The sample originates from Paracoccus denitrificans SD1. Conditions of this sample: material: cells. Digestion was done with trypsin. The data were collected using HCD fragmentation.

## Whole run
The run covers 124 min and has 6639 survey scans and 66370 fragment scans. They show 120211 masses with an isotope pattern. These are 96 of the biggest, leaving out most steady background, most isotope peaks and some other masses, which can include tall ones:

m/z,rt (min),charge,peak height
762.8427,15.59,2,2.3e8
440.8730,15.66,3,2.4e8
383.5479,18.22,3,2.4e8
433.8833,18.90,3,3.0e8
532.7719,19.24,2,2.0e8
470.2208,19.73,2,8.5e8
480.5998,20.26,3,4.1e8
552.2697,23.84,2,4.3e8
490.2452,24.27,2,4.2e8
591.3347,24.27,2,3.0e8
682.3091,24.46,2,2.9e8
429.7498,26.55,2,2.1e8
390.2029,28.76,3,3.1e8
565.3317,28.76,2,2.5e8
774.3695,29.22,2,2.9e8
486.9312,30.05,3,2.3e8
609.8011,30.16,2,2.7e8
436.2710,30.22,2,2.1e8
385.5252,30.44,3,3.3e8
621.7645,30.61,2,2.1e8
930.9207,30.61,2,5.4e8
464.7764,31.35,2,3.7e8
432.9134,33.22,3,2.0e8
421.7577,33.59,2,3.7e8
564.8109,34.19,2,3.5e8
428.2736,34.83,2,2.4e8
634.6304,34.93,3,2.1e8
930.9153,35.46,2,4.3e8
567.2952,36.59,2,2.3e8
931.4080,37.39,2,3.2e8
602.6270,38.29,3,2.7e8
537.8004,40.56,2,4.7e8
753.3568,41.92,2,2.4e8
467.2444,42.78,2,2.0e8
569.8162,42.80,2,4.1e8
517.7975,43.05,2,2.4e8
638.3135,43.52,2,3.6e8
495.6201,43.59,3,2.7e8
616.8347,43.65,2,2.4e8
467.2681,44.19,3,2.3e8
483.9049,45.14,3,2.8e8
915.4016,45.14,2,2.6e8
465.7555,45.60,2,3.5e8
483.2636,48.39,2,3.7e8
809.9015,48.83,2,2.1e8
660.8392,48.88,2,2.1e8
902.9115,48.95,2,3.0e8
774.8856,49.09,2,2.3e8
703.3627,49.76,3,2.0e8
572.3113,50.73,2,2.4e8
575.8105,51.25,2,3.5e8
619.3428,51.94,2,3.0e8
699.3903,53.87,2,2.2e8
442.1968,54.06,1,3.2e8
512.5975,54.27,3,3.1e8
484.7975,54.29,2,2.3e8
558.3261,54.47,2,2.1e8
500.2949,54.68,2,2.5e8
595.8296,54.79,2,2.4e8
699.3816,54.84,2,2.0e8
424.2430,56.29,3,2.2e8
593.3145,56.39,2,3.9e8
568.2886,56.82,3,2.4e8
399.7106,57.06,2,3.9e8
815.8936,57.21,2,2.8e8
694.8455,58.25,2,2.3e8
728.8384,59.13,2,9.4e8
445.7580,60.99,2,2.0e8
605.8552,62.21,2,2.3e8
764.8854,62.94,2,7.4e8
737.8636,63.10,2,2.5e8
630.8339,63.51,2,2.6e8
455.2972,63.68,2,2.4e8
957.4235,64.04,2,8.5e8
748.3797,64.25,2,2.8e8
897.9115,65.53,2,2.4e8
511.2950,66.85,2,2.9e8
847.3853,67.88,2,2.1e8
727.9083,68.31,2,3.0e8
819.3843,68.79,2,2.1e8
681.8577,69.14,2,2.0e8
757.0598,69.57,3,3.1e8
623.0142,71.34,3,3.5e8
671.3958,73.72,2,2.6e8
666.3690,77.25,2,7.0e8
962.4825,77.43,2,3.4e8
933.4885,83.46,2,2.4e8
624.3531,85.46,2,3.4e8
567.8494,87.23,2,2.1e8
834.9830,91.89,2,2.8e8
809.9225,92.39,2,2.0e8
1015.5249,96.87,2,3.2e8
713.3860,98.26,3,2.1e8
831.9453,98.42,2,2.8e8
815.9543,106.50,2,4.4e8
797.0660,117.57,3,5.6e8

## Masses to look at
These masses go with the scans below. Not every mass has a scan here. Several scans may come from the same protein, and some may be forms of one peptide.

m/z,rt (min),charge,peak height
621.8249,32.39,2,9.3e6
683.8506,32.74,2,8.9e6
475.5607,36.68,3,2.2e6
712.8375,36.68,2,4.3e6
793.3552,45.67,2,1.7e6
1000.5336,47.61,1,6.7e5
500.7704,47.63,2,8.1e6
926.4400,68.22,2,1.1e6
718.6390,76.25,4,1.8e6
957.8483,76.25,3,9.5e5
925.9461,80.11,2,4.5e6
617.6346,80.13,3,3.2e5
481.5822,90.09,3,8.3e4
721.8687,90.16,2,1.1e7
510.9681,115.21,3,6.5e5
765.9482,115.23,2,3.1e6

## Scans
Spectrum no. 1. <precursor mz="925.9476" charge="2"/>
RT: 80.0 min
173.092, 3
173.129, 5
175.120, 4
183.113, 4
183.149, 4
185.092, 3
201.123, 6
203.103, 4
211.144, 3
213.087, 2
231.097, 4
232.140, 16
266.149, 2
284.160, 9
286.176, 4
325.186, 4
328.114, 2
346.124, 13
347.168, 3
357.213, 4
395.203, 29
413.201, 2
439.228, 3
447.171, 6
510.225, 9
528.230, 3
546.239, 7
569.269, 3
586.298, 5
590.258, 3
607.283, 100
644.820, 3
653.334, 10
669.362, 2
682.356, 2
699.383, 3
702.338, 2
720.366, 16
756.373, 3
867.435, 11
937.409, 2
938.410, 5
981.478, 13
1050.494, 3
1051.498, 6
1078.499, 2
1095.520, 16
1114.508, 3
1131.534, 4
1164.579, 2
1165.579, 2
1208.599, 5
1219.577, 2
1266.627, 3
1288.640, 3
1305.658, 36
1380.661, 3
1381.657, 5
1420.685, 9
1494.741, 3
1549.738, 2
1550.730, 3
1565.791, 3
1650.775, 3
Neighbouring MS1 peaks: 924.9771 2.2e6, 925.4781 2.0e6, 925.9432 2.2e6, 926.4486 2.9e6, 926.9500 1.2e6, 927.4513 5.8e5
Top candidate: VTTEDPLNNFIPDYGR
P(correct): 99%
Protein: Pyruvate carboxylase (Pden_4144, A1B9L4)
Fragment annotation: 175.12 = y1; 232.14 = y2; 395.20 = y3; 607.28 = y5; 720.37 = y6; 867.44 = y7; 981.48 = y8; 1095.52 = y9; 1208.60 = y10; 1305.66 = y11; 653.33 = y11^2; 1420.69 = y12; 1549.74 = y13; 1650.78 = y14; 201.12 = b2; 546.24 = b5; 756.37 = b7; 1131.53 = b10; 590.26 = y5-NH3; 1078.50 = y9-NH3; 1288.64 = y11-NH3; 644.82 = y11-NH3^2; 702.34 = y12-NH3^2; 183.11 = b2-H2O; 284.16 = b3-H2O; 413.20 = b4-H2O; 528.23 = b5-H2O; 1114.51 = b10-NH3; 173.13 = a2; 183.15 = internal PL-CO; 185.09 = internal DP-CO; 203.10 = internal TT; 211.14 = internal PL; 213.09 = internal DP; 231.10 = internal TE; 325.19 = internal PLN; 328.11 = internal TED-H2O; 346.12 = internal TED; 439.23 = internal PLNN; 447.17 = internal TTED; 586.30 = internal PLNNF; 699.38 = internal PLNNFI; 1550.73 = y13 iso1

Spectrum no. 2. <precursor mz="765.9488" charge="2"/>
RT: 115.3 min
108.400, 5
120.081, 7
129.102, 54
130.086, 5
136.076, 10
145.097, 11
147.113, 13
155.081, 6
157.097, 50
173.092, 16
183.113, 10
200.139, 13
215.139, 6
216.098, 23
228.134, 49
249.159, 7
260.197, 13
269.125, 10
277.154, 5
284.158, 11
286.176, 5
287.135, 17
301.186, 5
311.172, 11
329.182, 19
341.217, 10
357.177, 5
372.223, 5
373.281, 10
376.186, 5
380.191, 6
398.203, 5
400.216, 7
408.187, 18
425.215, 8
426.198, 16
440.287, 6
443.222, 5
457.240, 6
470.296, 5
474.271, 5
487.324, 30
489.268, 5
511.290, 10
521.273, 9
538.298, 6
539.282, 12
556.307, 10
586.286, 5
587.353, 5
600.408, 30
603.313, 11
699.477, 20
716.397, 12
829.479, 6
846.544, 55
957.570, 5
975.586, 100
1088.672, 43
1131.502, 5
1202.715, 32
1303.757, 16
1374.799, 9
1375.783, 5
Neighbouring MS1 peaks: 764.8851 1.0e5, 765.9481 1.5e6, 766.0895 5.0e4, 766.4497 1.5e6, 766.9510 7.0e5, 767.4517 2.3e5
Top candidate: GVATNIEFVINLLK
P(correct): 99%
Protein: Pyruvate carboxylase (Pden_4144, A1B9L4)
Fragment annotation: 147.11 = y1; 260.20 = y2; 373.28 = y3; 487.32 = y4; 600.41 = y5; 699.48 = y6; 846.54 = y7; 975.59 = y8; 1088.67 = y9; 1202.72 = y10; 1303.76 = y11; 1374.80 = y12; 157.10 = b2; 228.13 = b3; 329.18 = b4; 443.22 = b5; 556.31 = b6; 130.09 = y1-NH3; 470.30 = y4-NH3; 957.57 = y8-H2O; 311.17 = b4-H2O; 425.22 = b5-H2O; 426.20 = b5-NH3; 538.30 = b6-H2O; 539.28 = b6-NH3; 129.10 = a2; 200.14 = a3; 301.19 = a4; 145.10 = internal AT-CO; 155.08 = internal AT-H2O; 173.09 = internal AT; 216.10 = internal TN; 269.13 = internal ATN-H2O; 287.14 = internal ATN; 341.22 = internal INL; 357.18 = internal NIE; 376.19 = internal EFV; 400.22 = internal ATNI; 440.29 = internal VINL; 474.27 = internal FVIN; 489.27 = internal IEFV; 120.08 = F immonium

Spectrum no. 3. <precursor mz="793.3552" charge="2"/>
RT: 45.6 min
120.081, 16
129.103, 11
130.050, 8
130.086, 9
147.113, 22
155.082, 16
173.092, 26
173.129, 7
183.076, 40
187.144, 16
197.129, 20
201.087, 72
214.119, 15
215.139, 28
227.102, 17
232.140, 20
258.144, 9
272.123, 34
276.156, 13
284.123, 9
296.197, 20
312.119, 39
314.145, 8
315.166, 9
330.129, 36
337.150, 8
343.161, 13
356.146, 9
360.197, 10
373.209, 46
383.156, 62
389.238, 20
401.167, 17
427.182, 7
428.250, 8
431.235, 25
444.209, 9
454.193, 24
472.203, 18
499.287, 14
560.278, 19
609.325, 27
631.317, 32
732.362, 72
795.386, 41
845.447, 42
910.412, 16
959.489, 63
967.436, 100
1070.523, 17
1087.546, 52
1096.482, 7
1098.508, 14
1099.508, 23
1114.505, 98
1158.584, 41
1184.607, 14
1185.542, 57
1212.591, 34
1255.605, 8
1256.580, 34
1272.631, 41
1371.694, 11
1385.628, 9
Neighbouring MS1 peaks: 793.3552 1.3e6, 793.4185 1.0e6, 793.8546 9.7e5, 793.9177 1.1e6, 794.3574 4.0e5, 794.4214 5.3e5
Top candidate: EAEAAFGN[Deamidated]GEGYLEK
P(correct): 99%
Protein: Pyruvate carboxylase (Pden_4144, A1B9L4)
Fragment annotation: 147.11 = y1; 276.16 = y2; 389.24 = y3; 609.33 = y5; 795.39 = y7; 910.41 = y8; 967.44 = y9; 1114.51 = y10; 1185.54 = y11; 1256.58 = y12; 1385.63 = y13; 201.09 = b2; 330.13 = b3; 401.17 = b4; 472.20 = b5; 129.10 = y1-H2O; 130.09 = y1-NH3; 258.14 = y2-H2O; 183.08 = b2-H2O; 312.12 = b3-H2O; 383.16 = b4-H2O; 454.19 = b5-H2O; 173.09 = a2; 444.21 = a5; 272.12 = internal AEA; 343.16 = internal AEAA; 120.08 = F immonium

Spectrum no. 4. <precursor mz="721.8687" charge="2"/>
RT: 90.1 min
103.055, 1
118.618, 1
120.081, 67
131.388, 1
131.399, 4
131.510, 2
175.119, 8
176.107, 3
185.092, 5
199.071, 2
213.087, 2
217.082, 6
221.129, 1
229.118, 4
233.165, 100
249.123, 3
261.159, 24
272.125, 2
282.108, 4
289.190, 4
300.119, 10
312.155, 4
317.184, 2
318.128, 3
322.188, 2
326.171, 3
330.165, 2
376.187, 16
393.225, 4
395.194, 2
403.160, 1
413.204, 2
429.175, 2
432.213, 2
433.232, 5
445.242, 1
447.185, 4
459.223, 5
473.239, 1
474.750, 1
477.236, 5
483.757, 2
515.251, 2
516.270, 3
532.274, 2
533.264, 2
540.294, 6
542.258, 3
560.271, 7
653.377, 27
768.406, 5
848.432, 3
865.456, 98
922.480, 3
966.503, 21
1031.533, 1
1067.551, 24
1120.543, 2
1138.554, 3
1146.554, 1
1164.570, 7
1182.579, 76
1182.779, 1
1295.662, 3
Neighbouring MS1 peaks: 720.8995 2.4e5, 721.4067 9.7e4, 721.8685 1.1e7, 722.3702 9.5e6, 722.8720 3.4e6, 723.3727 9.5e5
Top candidate: FIDTTPDLFAFR
P(correct): 99%
Protein: Pyruvate carboxylase (Pden_4144, A1B9L4)
Fragment annotation: 175.12 = y1; 322.19 = y2; 393.23 = y3; 540.29 = y4; 653.38 = y5; 768.41 = y6; 865.46 = y7; 433.23 = y7^2; 966.50 = y8; 483.76 = y8^2; 1067.55 = y9; 1182.58 = y10; 1295.66 = y11; 261.16 = b2; 376.19 = b3; 477.24 = b4; 848.43 = y7-NH3; 474.75 = y8-H2O^2; 1164.57 = y10-H2O; 459.22 = b4-H2O; 560.27 = b5-H2O; 233.17 = a2; 185.09 = internal PD-CO; 199.07 = internal DT-H2O; 213.09 = internal PD; 217.08 = internal DT; 229.12 = internal ID; 300.12 = internal DTT-H2O; 312.16 = internal IDT-H2O; 318.13 = internal DTT; 326.17 = internal PDL; 330.17 = internal IDT; 473.24 = internal PDLF; 120.08 = F immonium

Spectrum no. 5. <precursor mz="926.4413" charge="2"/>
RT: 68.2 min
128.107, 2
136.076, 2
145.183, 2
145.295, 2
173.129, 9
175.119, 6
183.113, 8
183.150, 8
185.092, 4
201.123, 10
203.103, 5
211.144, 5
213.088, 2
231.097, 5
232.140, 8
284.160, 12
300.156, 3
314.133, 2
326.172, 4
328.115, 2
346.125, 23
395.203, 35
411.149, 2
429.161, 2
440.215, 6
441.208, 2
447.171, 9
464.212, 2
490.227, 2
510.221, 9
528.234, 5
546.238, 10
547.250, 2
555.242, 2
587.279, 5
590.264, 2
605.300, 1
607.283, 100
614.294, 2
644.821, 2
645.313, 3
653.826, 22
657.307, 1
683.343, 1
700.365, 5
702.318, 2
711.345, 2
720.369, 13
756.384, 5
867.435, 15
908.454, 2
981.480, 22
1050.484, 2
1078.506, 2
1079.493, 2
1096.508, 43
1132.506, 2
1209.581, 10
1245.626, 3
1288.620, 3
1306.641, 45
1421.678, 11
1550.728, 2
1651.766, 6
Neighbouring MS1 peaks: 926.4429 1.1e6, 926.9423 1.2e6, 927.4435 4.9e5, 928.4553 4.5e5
Relative to scan 1, the neutral mass is about 0.99 Da heavier. Shared peaks include scan 1's b7, y1, y2, y3, y5, y6, y7 and y8. Moved by the same mass, divided by the ion's charge: scan 1's b10 to 1132.51, y9 to 1096.51, y10 to 1209.58, y11 to 1306.64, y11^2 to 653.83.
Top candidate: VTTEDPLN[Deamidated]NFIPDYGR
P(correct): 98%
Protein: Pyruvate carboxylase (Pden_4144, A1B9L4)
Fragment annotation: 175.12 = y1; 232.14 = y2; 395.20 = y3; 510.22 = y4; 607.28 = y5; 720.37 = y6; 867.44 = y7; 981.48 = y8; 1096.51 = y9; 1209.58 = y10; 605.30 = y10^2; 1306.64 = y11; 653.83 = y11^2; 1421.68 = y12; 711.35 = y12^2; 1550.73 = y13; 1651.77 = y14; 201.12 = b2; 546.24 = b5; 756.38 = b7; 1132.51 = b10; 590.26 = y5-NH3; 1078.51 = y9-H2O; 1079.49 = y9-NH3; 1288.62 = y11-H2O; 644.82 = y11-H2O^2; 645.31 = y11-NH3^2; 183.11 = b2-H2O; 284.16 = b3-H2O; 528.23 = b5-H2O; 173.13 = a2; 183.15 = internal PL-CO; 185.09 = internal DP-CO; 203.10 = internal TT; 211.14 = internal PL; 213.09 = internal DP; 231.10 = internal TE; 326.17 = internal DPL; 328.12 = internal TED-H2O; 346.13 = internal TED; 440.22 = internal PLN[Deamidated]N; 447.17 = internal TTED; 490.23 = internal LN[Deamidated]NF; 587.28 = internal PLN[Deamidated]NF; 700.37 = internal PLN[Deamidated]NFI; 136.08 = Y immonium

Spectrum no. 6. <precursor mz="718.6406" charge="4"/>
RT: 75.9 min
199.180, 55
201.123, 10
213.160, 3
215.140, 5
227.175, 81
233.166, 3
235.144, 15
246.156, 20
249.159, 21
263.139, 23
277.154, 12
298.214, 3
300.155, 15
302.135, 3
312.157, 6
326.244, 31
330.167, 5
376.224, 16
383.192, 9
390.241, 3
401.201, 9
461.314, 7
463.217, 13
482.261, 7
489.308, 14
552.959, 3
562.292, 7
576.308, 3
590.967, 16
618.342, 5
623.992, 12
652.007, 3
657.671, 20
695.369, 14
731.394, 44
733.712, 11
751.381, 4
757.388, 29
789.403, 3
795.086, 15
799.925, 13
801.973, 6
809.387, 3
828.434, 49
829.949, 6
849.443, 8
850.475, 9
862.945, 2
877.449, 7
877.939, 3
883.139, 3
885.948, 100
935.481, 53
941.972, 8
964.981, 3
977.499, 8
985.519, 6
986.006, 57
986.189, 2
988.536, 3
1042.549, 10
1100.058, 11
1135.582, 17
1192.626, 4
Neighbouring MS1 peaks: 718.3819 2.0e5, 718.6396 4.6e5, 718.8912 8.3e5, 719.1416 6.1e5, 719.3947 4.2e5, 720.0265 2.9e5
Top candidate: LLVYIADITVN[Deamidated]GHPETAGRPLPPAEAR
P(correct): 99%
Protein: Pyruvate carboxylase (Pden_4144, A1B9L4)
Fragment annotation: 246.16 = y2; 850.48 = y8; 618.34 = y12^2; 731.39 = y14^2; 799.93 = y15^2; 828.43 = y16^2; 885.95 = y17^2; 590.97 = y17^3; 935.48 = y18^2; 623.99 = y18^3; 986.01 = y19^2; 657.67 = y19^3; 1042.55 = y20^2; 695.37 = y20^3; 1100.06 = y21^2; 733.71 = y21^3; 1135.58 = y22^2; 757.39 = y22^3; 795.09 = y23^3; 849.44 = y24^3; 227.18 = b2; 326.24 = b3; 489.31 = b4; 263.14 = y5-H2O^2; 312.16 = y6-NH3^2; 977.50 = y19-NH3^2; 199.18 = a2; 461.31 = a4; 201.12 = internal TV; 213.16 = internal LV; 215.14 = internal IT; 249.16 = internal YI-CO; 277.15 = internal YI; 300.16 = internal IAD; 302.14 = internal ETA; 330.17 = internal DIT; 376.22 = internal LVY; 401.20 = internal ADIT; 463.22 = internal YIAD

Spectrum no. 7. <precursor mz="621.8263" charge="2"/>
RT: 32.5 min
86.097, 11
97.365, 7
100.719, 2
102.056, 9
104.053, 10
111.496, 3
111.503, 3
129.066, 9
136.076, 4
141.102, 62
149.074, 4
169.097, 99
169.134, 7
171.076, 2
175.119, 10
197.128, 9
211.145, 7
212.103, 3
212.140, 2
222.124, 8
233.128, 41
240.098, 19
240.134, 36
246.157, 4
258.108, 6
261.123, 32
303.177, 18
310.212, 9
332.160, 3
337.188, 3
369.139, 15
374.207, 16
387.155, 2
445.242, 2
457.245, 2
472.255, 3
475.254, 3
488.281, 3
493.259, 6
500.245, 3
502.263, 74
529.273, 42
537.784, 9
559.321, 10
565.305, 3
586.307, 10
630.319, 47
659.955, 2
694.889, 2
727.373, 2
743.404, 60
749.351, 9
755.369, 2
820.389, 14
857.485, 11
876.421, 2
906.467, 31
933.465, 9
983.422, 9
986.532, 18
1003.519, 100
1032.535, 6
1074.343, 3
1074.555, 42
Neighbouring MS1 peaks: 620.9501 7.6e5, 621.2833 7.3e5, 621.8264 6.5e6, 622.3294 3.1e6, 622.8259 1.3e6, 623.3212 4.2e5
Top candidate: APAPYLTPEQR
P(correct): 99%
Protein: Pyruvate carboxylase (Pden_4144, A1B9L4)
Fragment annotation: 175.12 = y1; 303.18 = y2; 529.27 = y4; 630.32 = y5; 743.40 = y6; 906.47 = y7; 1003.52 = y8; 502.26 = y8^2; 1074.56 = y9; 537.78 = y9^2; 586.31 = y10^2; 169.10 = b2; 240.13 = b3; 337.19 = b4; 500.25 = b5; 493.26 = y8-H2O^2; 222.12 = b3-H2O; 141.10 = a2; 212.14 = a3; 472.26 = a5; 233.13 = internal PY-CO; 240.10 = internal EQ-H2O; 258.11 = internal EQ; 261.12 = internal PY; 332.16 = internal APY; 374.21 = internal PYL; 445.24 = internal APYL; 475.25 = internal PYLT; 86.10 = L/I immonium; 102.06 = E immonium; 136.08 = Y immonium

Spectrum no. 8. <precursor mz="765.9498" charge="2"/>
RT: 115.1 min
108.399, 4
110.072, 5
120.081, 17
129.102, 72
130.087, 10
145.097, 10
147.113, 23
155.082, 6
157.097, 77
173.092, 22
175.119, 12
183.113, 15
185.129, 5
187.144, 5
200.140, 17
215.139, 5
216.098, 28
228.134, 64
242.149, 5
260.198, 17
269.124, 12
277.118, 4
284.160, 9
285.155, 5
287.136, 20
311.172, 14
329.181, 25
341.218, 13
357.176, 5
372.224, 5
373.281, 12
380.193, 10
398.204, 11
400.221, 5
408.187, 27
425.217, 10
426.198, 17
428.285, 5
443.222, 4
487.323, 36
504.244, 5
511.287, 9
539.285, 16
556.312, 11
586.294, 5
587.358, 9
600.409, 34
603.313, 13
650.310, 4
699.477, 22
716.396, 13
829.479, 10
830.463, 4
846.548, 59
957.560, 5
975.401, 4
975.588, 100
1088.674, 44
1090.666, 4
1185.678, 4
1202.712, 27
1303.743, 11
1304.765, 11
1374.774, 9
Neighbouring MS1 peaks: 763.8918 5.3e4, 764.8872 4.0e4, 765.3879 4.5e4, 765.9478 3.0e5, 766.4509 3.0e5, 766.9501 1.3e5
The same precursor as scan 2 and at about the same time. Recurring here: that scan's y4, y5, y6, y7, y8, y9, y10 and y11.
Top candidate: GVATNIEFVINLLK
P(correct): 99%
Protein: Pyruvate carboxylase (Pden_4144, A1B9L4)
Fragment annotation: 147.11 = y1; 260.20 = y2; 373.28 = y3; 487.32 = y4; 600.41 = y5; 699.48 = y6; 846.55 = y7; 975.59 = y8; 1088.67 = y9; 1202.71 = y10; 1303.74 = y11; 157.10 = b2; 228.13 = b3; 329.18 = b4; 443.22 = b5; 556.31 = b6; 130.09 = y1-NH3; 1185.68 = y10-NH3; 311.17 = b4-H2O; 425.22 = b5-H2O; 426.20 = b5-NH3; 539.29 = b6-NH3; 129.10 = a2; 200.14 = a3; 145.10 = internal AT-CO; 155.08 = internal AT-H2O; 173.09 = internal AT; 216.10 = internal TN; 269.12 = internal ATN-H2O; 277.12 = internal EF; 287.14 = internal ATN; 341.22 = internal INL; 357.18 = internal NIE; 400.22 = internal ATNI; 504.24 = internal NIEF; 120.08 = F immonium

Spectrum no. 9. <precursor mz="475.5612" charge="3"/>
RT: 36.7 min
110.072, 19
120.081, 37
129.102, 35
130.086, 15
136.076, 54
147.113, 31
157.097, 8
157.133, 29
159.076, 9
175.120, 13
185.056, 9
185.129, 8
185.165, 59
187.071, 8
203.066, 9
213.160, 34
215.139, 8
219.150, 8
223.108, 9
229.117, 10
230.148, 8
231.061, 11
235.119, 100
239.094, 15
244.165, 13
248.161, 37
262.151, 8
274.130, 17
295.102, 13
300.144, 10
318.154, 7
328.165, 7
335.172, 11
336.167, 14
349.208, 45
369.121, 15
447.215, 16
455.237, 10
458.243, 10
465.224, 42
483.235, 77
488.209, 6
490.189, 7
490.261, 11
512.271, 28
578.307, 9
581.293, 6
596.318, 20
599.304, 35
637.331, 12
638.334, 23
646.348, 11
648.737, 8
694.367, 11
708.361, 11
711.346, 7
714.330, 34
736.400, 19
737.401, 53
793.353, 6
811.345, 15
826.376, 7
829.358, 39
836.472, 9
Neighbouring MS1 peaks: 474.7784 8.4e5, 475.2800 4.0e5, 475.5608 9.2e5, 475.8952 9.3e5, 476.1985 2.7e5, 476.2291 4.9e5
Top candidate: HPTFLDDSYTTK
P(correct): 99%
Protein: Pyruvate carboxylase (Pden_4144, A1B9L4)
Fragment annotation: 147.11 = y1; 248.16 = y2; 349.21 = y3; 512.27 = y4; 599.30 = y5; 714.33 = y6; 829.36 = y7; 235.12 = b2; 336.17 = b3; 483.24 = b4; 596.32 = b5; 711.35 = b6; 826.38 = b7; 129.10 = y1-H2O; 130.09 = y1-NH3; 230.15 = y2-H2O; 581.29 = y5-H2O; 811.35 = y7-H2O; 318.15 = b3-H2O; 465.22 = b4-H2O; 578.31 = b5-H2O; 455.24 = a4; 185.06 = internal DS-H2O; 203.07 = internal DS; 229.12 = internal LD; 231.06 = internal DD; 110.07 = H immonium; 120.08 = F immonium; 136.08 = Y immonium

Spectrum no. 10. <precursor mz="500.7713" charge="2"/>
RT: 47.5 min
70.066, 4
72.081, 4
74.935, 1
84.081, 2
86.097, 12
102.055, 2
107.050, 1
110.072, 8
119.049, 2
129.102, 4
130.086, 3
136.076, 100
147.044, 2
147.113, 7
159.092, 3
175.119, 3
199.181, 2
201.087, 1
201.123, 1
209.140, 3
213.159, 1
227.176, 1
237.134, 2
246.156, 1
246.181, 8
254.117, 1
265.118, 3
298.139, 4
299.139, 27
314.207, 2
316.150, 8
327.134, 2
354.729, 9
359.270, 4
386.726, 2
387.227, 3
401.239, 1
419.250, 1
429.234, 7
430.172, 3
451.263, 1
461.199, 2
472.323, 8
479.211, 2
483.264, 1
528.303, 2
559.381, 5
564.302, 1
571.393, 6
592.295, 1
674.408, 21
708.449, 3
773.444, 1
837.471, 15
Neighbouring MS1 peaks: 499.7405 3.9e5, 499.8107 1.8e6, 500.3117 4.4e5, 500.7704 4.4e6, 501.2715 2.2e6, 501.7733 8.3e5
Top candidate: YYDSLLVK
P(correct): 99%
Protein: Pyruvate carboxylase (Pden_4144, A1B9L4)
Fragment annotation: 147.11 = y1; 246.18 = y2; 559.38 = y5; 674.41 = y6; 837.47 = y7; 327.13 = b2; 129.10 = y1-H2O; 130.09 = y1-NH3; 299.14 = a2; 199.18 = internal LL-CO; 201.12 = internal SL; 213.16 = internal LV; 227.18 = internal LL; 298.14 = internal DSL-H2O; 314.21 = internal SLL; 316.15 = internal DSL; 429.23 = internal DSLL; 479.21 = internal YDSL; 72.08 = V immonium; 84.08 = K-NH3 immonium; 86.10 = L/I immonium; 136.08 = Y immonium

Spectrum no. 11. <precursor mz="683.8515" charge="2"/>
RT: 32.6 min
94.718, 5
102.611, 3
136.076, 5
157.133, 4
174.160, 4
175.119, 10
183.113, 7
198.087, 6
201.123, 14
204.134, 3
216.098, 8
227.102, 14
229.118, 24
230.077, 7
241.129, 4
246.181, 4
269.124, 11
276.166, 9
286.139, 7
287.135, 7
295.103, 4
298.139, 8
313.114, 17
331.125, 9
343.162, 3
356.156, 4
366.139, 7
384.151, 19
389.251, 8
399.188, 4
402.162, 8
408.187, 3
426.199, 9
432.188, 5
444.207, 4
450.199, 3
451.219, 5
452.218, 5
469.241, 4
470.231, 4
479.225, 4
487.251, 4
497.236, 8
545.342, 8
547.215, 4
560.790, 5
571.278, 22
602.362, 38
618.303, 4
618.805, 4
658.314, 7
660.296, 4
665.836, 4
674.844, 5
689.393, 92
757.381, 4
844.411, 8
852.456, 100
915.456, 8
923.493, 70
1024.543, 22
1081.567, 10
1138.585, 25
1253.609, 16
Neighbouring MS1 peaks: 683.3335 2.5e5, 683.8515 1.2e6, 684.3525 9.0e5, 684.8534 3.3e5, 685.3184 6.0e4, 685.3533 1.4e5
Top candidate: LDGGTAYSGGVITR
P(correct): 99%
Protein: Pyruvate carboxylase (Pden_4144, A1B9L4)
Fragment annotation: 175.12 = y1; 276.17 = y2; 389.25 = y3; 545.34 = y5; 602.36 = y6; 689.39 = y7; 852.46 = y8; 923.49 = y9; 1024.54 = y10; 1081.57 = y11; 1138.59 = y12; 1253.61 = y13; 229.12 = b2; 286.14 = b3; 343.16 = b4; 444.21 = b5; 560.79 = y12-H2O^2; 618.30 = y13-H2O^2; 426.20 = b5-H2O; 497.24 = b6-H2O; 660.30 = b7-H2O; 201.12 = a2; 674.84 = p-H2O^2; 198.09 = internal GGT-H2O; 216.10 = internal GGT; 230.08 = internal DGG; 287.14 = internal GGTA; 331.13 = internal DGGT; 136.08 = Y immonium; 618.81 = y13-H2O^2 iso1

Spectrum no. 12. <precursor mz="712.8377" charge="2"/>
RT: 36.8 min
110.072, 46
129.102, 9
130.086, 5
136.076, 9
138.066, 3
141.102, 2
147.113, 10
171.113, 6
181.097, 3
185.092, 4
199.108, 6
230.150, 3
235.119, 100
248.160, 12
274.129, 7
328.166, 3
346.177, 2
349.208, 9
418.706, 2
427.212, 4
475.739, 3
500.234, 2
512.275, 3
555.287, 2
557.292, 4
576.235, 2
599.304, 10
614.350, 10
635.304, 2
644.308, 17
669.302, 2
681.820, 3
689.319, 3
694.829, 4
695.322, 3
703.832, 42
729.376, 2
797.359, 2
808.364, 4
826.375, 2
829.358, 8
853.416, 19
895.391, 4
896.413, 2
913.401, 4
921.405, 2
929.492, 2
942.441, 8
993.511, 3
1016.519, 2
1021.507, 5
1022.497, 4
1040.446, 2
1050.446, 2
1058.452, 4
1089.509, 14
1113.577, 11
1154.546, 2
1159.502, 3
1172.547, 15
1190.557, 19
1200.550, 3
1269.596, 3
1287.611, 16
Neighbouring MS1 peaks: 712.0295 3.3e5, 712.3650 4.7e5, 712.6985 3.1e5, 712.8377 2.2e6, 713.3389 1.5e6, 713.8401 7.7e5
Same neutral mass as scan 9, at another charge and at about the same time. Recurring here: scan 9's b2, b7, y1, y2, y3, y4, y5 and y7.
Top candidate: HPTFLDDSYTTK
P(correct): 99%
Protein: Pyruvate carboxylase (Pden_4144, A1B9L4)
Fragment annotation: 147.11 = y1; 248.16 = y2; 349.21 = y3; 512.28 = y4; 599.30 = y5; 829.36 = y7; 942.44 = y8; 1089.51 = y9; 1190.56 = y10; 1287.61 = y11; 644.31 = y11^2; 235.12 = b2; 826.38 = b7; 913.40 = b8; 129.10 = y1-H2O; 130.09 = y1-NH3; 230.15 = y2-H2O; 1172.55 = y10-H2O; 1269.60 = y11-H2O; 635.30 = y11-H2O^2; 808.36 = b7-H2O; 895.39 = b8-H2O; 1058.45 = b9-H2O; 1159.50 = b10-H2O; 703.83 = p-H2O^2; 171.11 = internal PT-CO; 181.10 = internal PT-H2O; 199.11 = internal PT; 328.17 = internal PTF-H2O; 346.18 = internal PTF; 689.32 = internal PTFLDD; 110.07 = H immonium; 136.08 = Y immonium

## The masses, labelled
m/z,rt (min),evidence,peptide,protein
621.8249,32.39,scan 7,APAPYLTPEQR,Pyruvate carboxylase (A1B9L4)
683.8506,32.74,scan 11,LDGGTAYSGGVITR,Pyruvate carboxylase (A1B9L4)
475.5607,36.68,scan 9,HPTFLDDSYTTK,Pyruvate carboxylase (A1B9L4)
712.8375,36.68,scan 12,HPTFLDDSYTTK,Pyruvate carboxylase (A1B9L4)
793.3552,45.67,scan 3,EAEAAFGN[Deamidated]GEGYLEK,Pyruvate carboxylase (A1B9L4)
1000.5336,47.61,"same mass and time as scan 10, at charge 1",YYDSLLVK,Pyruvate carboxylase (A1B9L4)
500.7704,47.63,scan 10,YYDSLLVK,Pyruvate carboxylase (A1B9L4)
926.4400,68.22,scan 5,VTTEDPLN[Deamidated]NFIPDYGR,Pyruvate carboxylase (A1B9L4)
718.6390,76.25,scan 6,LLVYIADITVN[Deamidated]GHPETAGRPLPPAEAR,Pyruvate carboxylase (A1B9L4)
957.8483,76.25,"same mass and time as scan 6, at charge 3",LLVYIADITVN[Deamidated]GHPETAGRPLPPAEAR,Pyruvate carboxylase (A1B9L4)
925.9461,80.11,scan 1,VTTEDPLNNFIPDYGR,Pyruvate carboxylase (A1B9L4)
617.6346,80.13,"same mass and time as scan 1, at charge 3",VTTEDPLNNFIPDYGR,Pyruvate carboxylase (A1B9L4)
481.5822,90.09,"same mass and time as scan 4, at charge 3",FIDTTPDLFAFR,Pyruvate carboxylase (A1B9L4)
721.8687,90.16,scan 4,FIDTTPDLFAFR,Pyruvate carboxylase (A1B9L4)
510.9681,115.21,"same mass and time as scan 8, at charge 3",GVATNIEFVINLLK,Pyruvate carboxylase (A1B9L4)
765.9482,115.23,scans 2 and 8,GVATNIEFVINLLK,Pyruvate carboxylase (A1B9L4)

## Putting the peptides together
- Scans 1, 2, 3, 4, 5, 6, 7, 8, 9, 10, 11 and 12: 9 peptides of Pyruvate carboxylase (Pden_4144, A1B9L4). These scans cover residues 188-202, 243-253, 346-361, 375-396, 422-459 and 468-494 of its 1144 residues.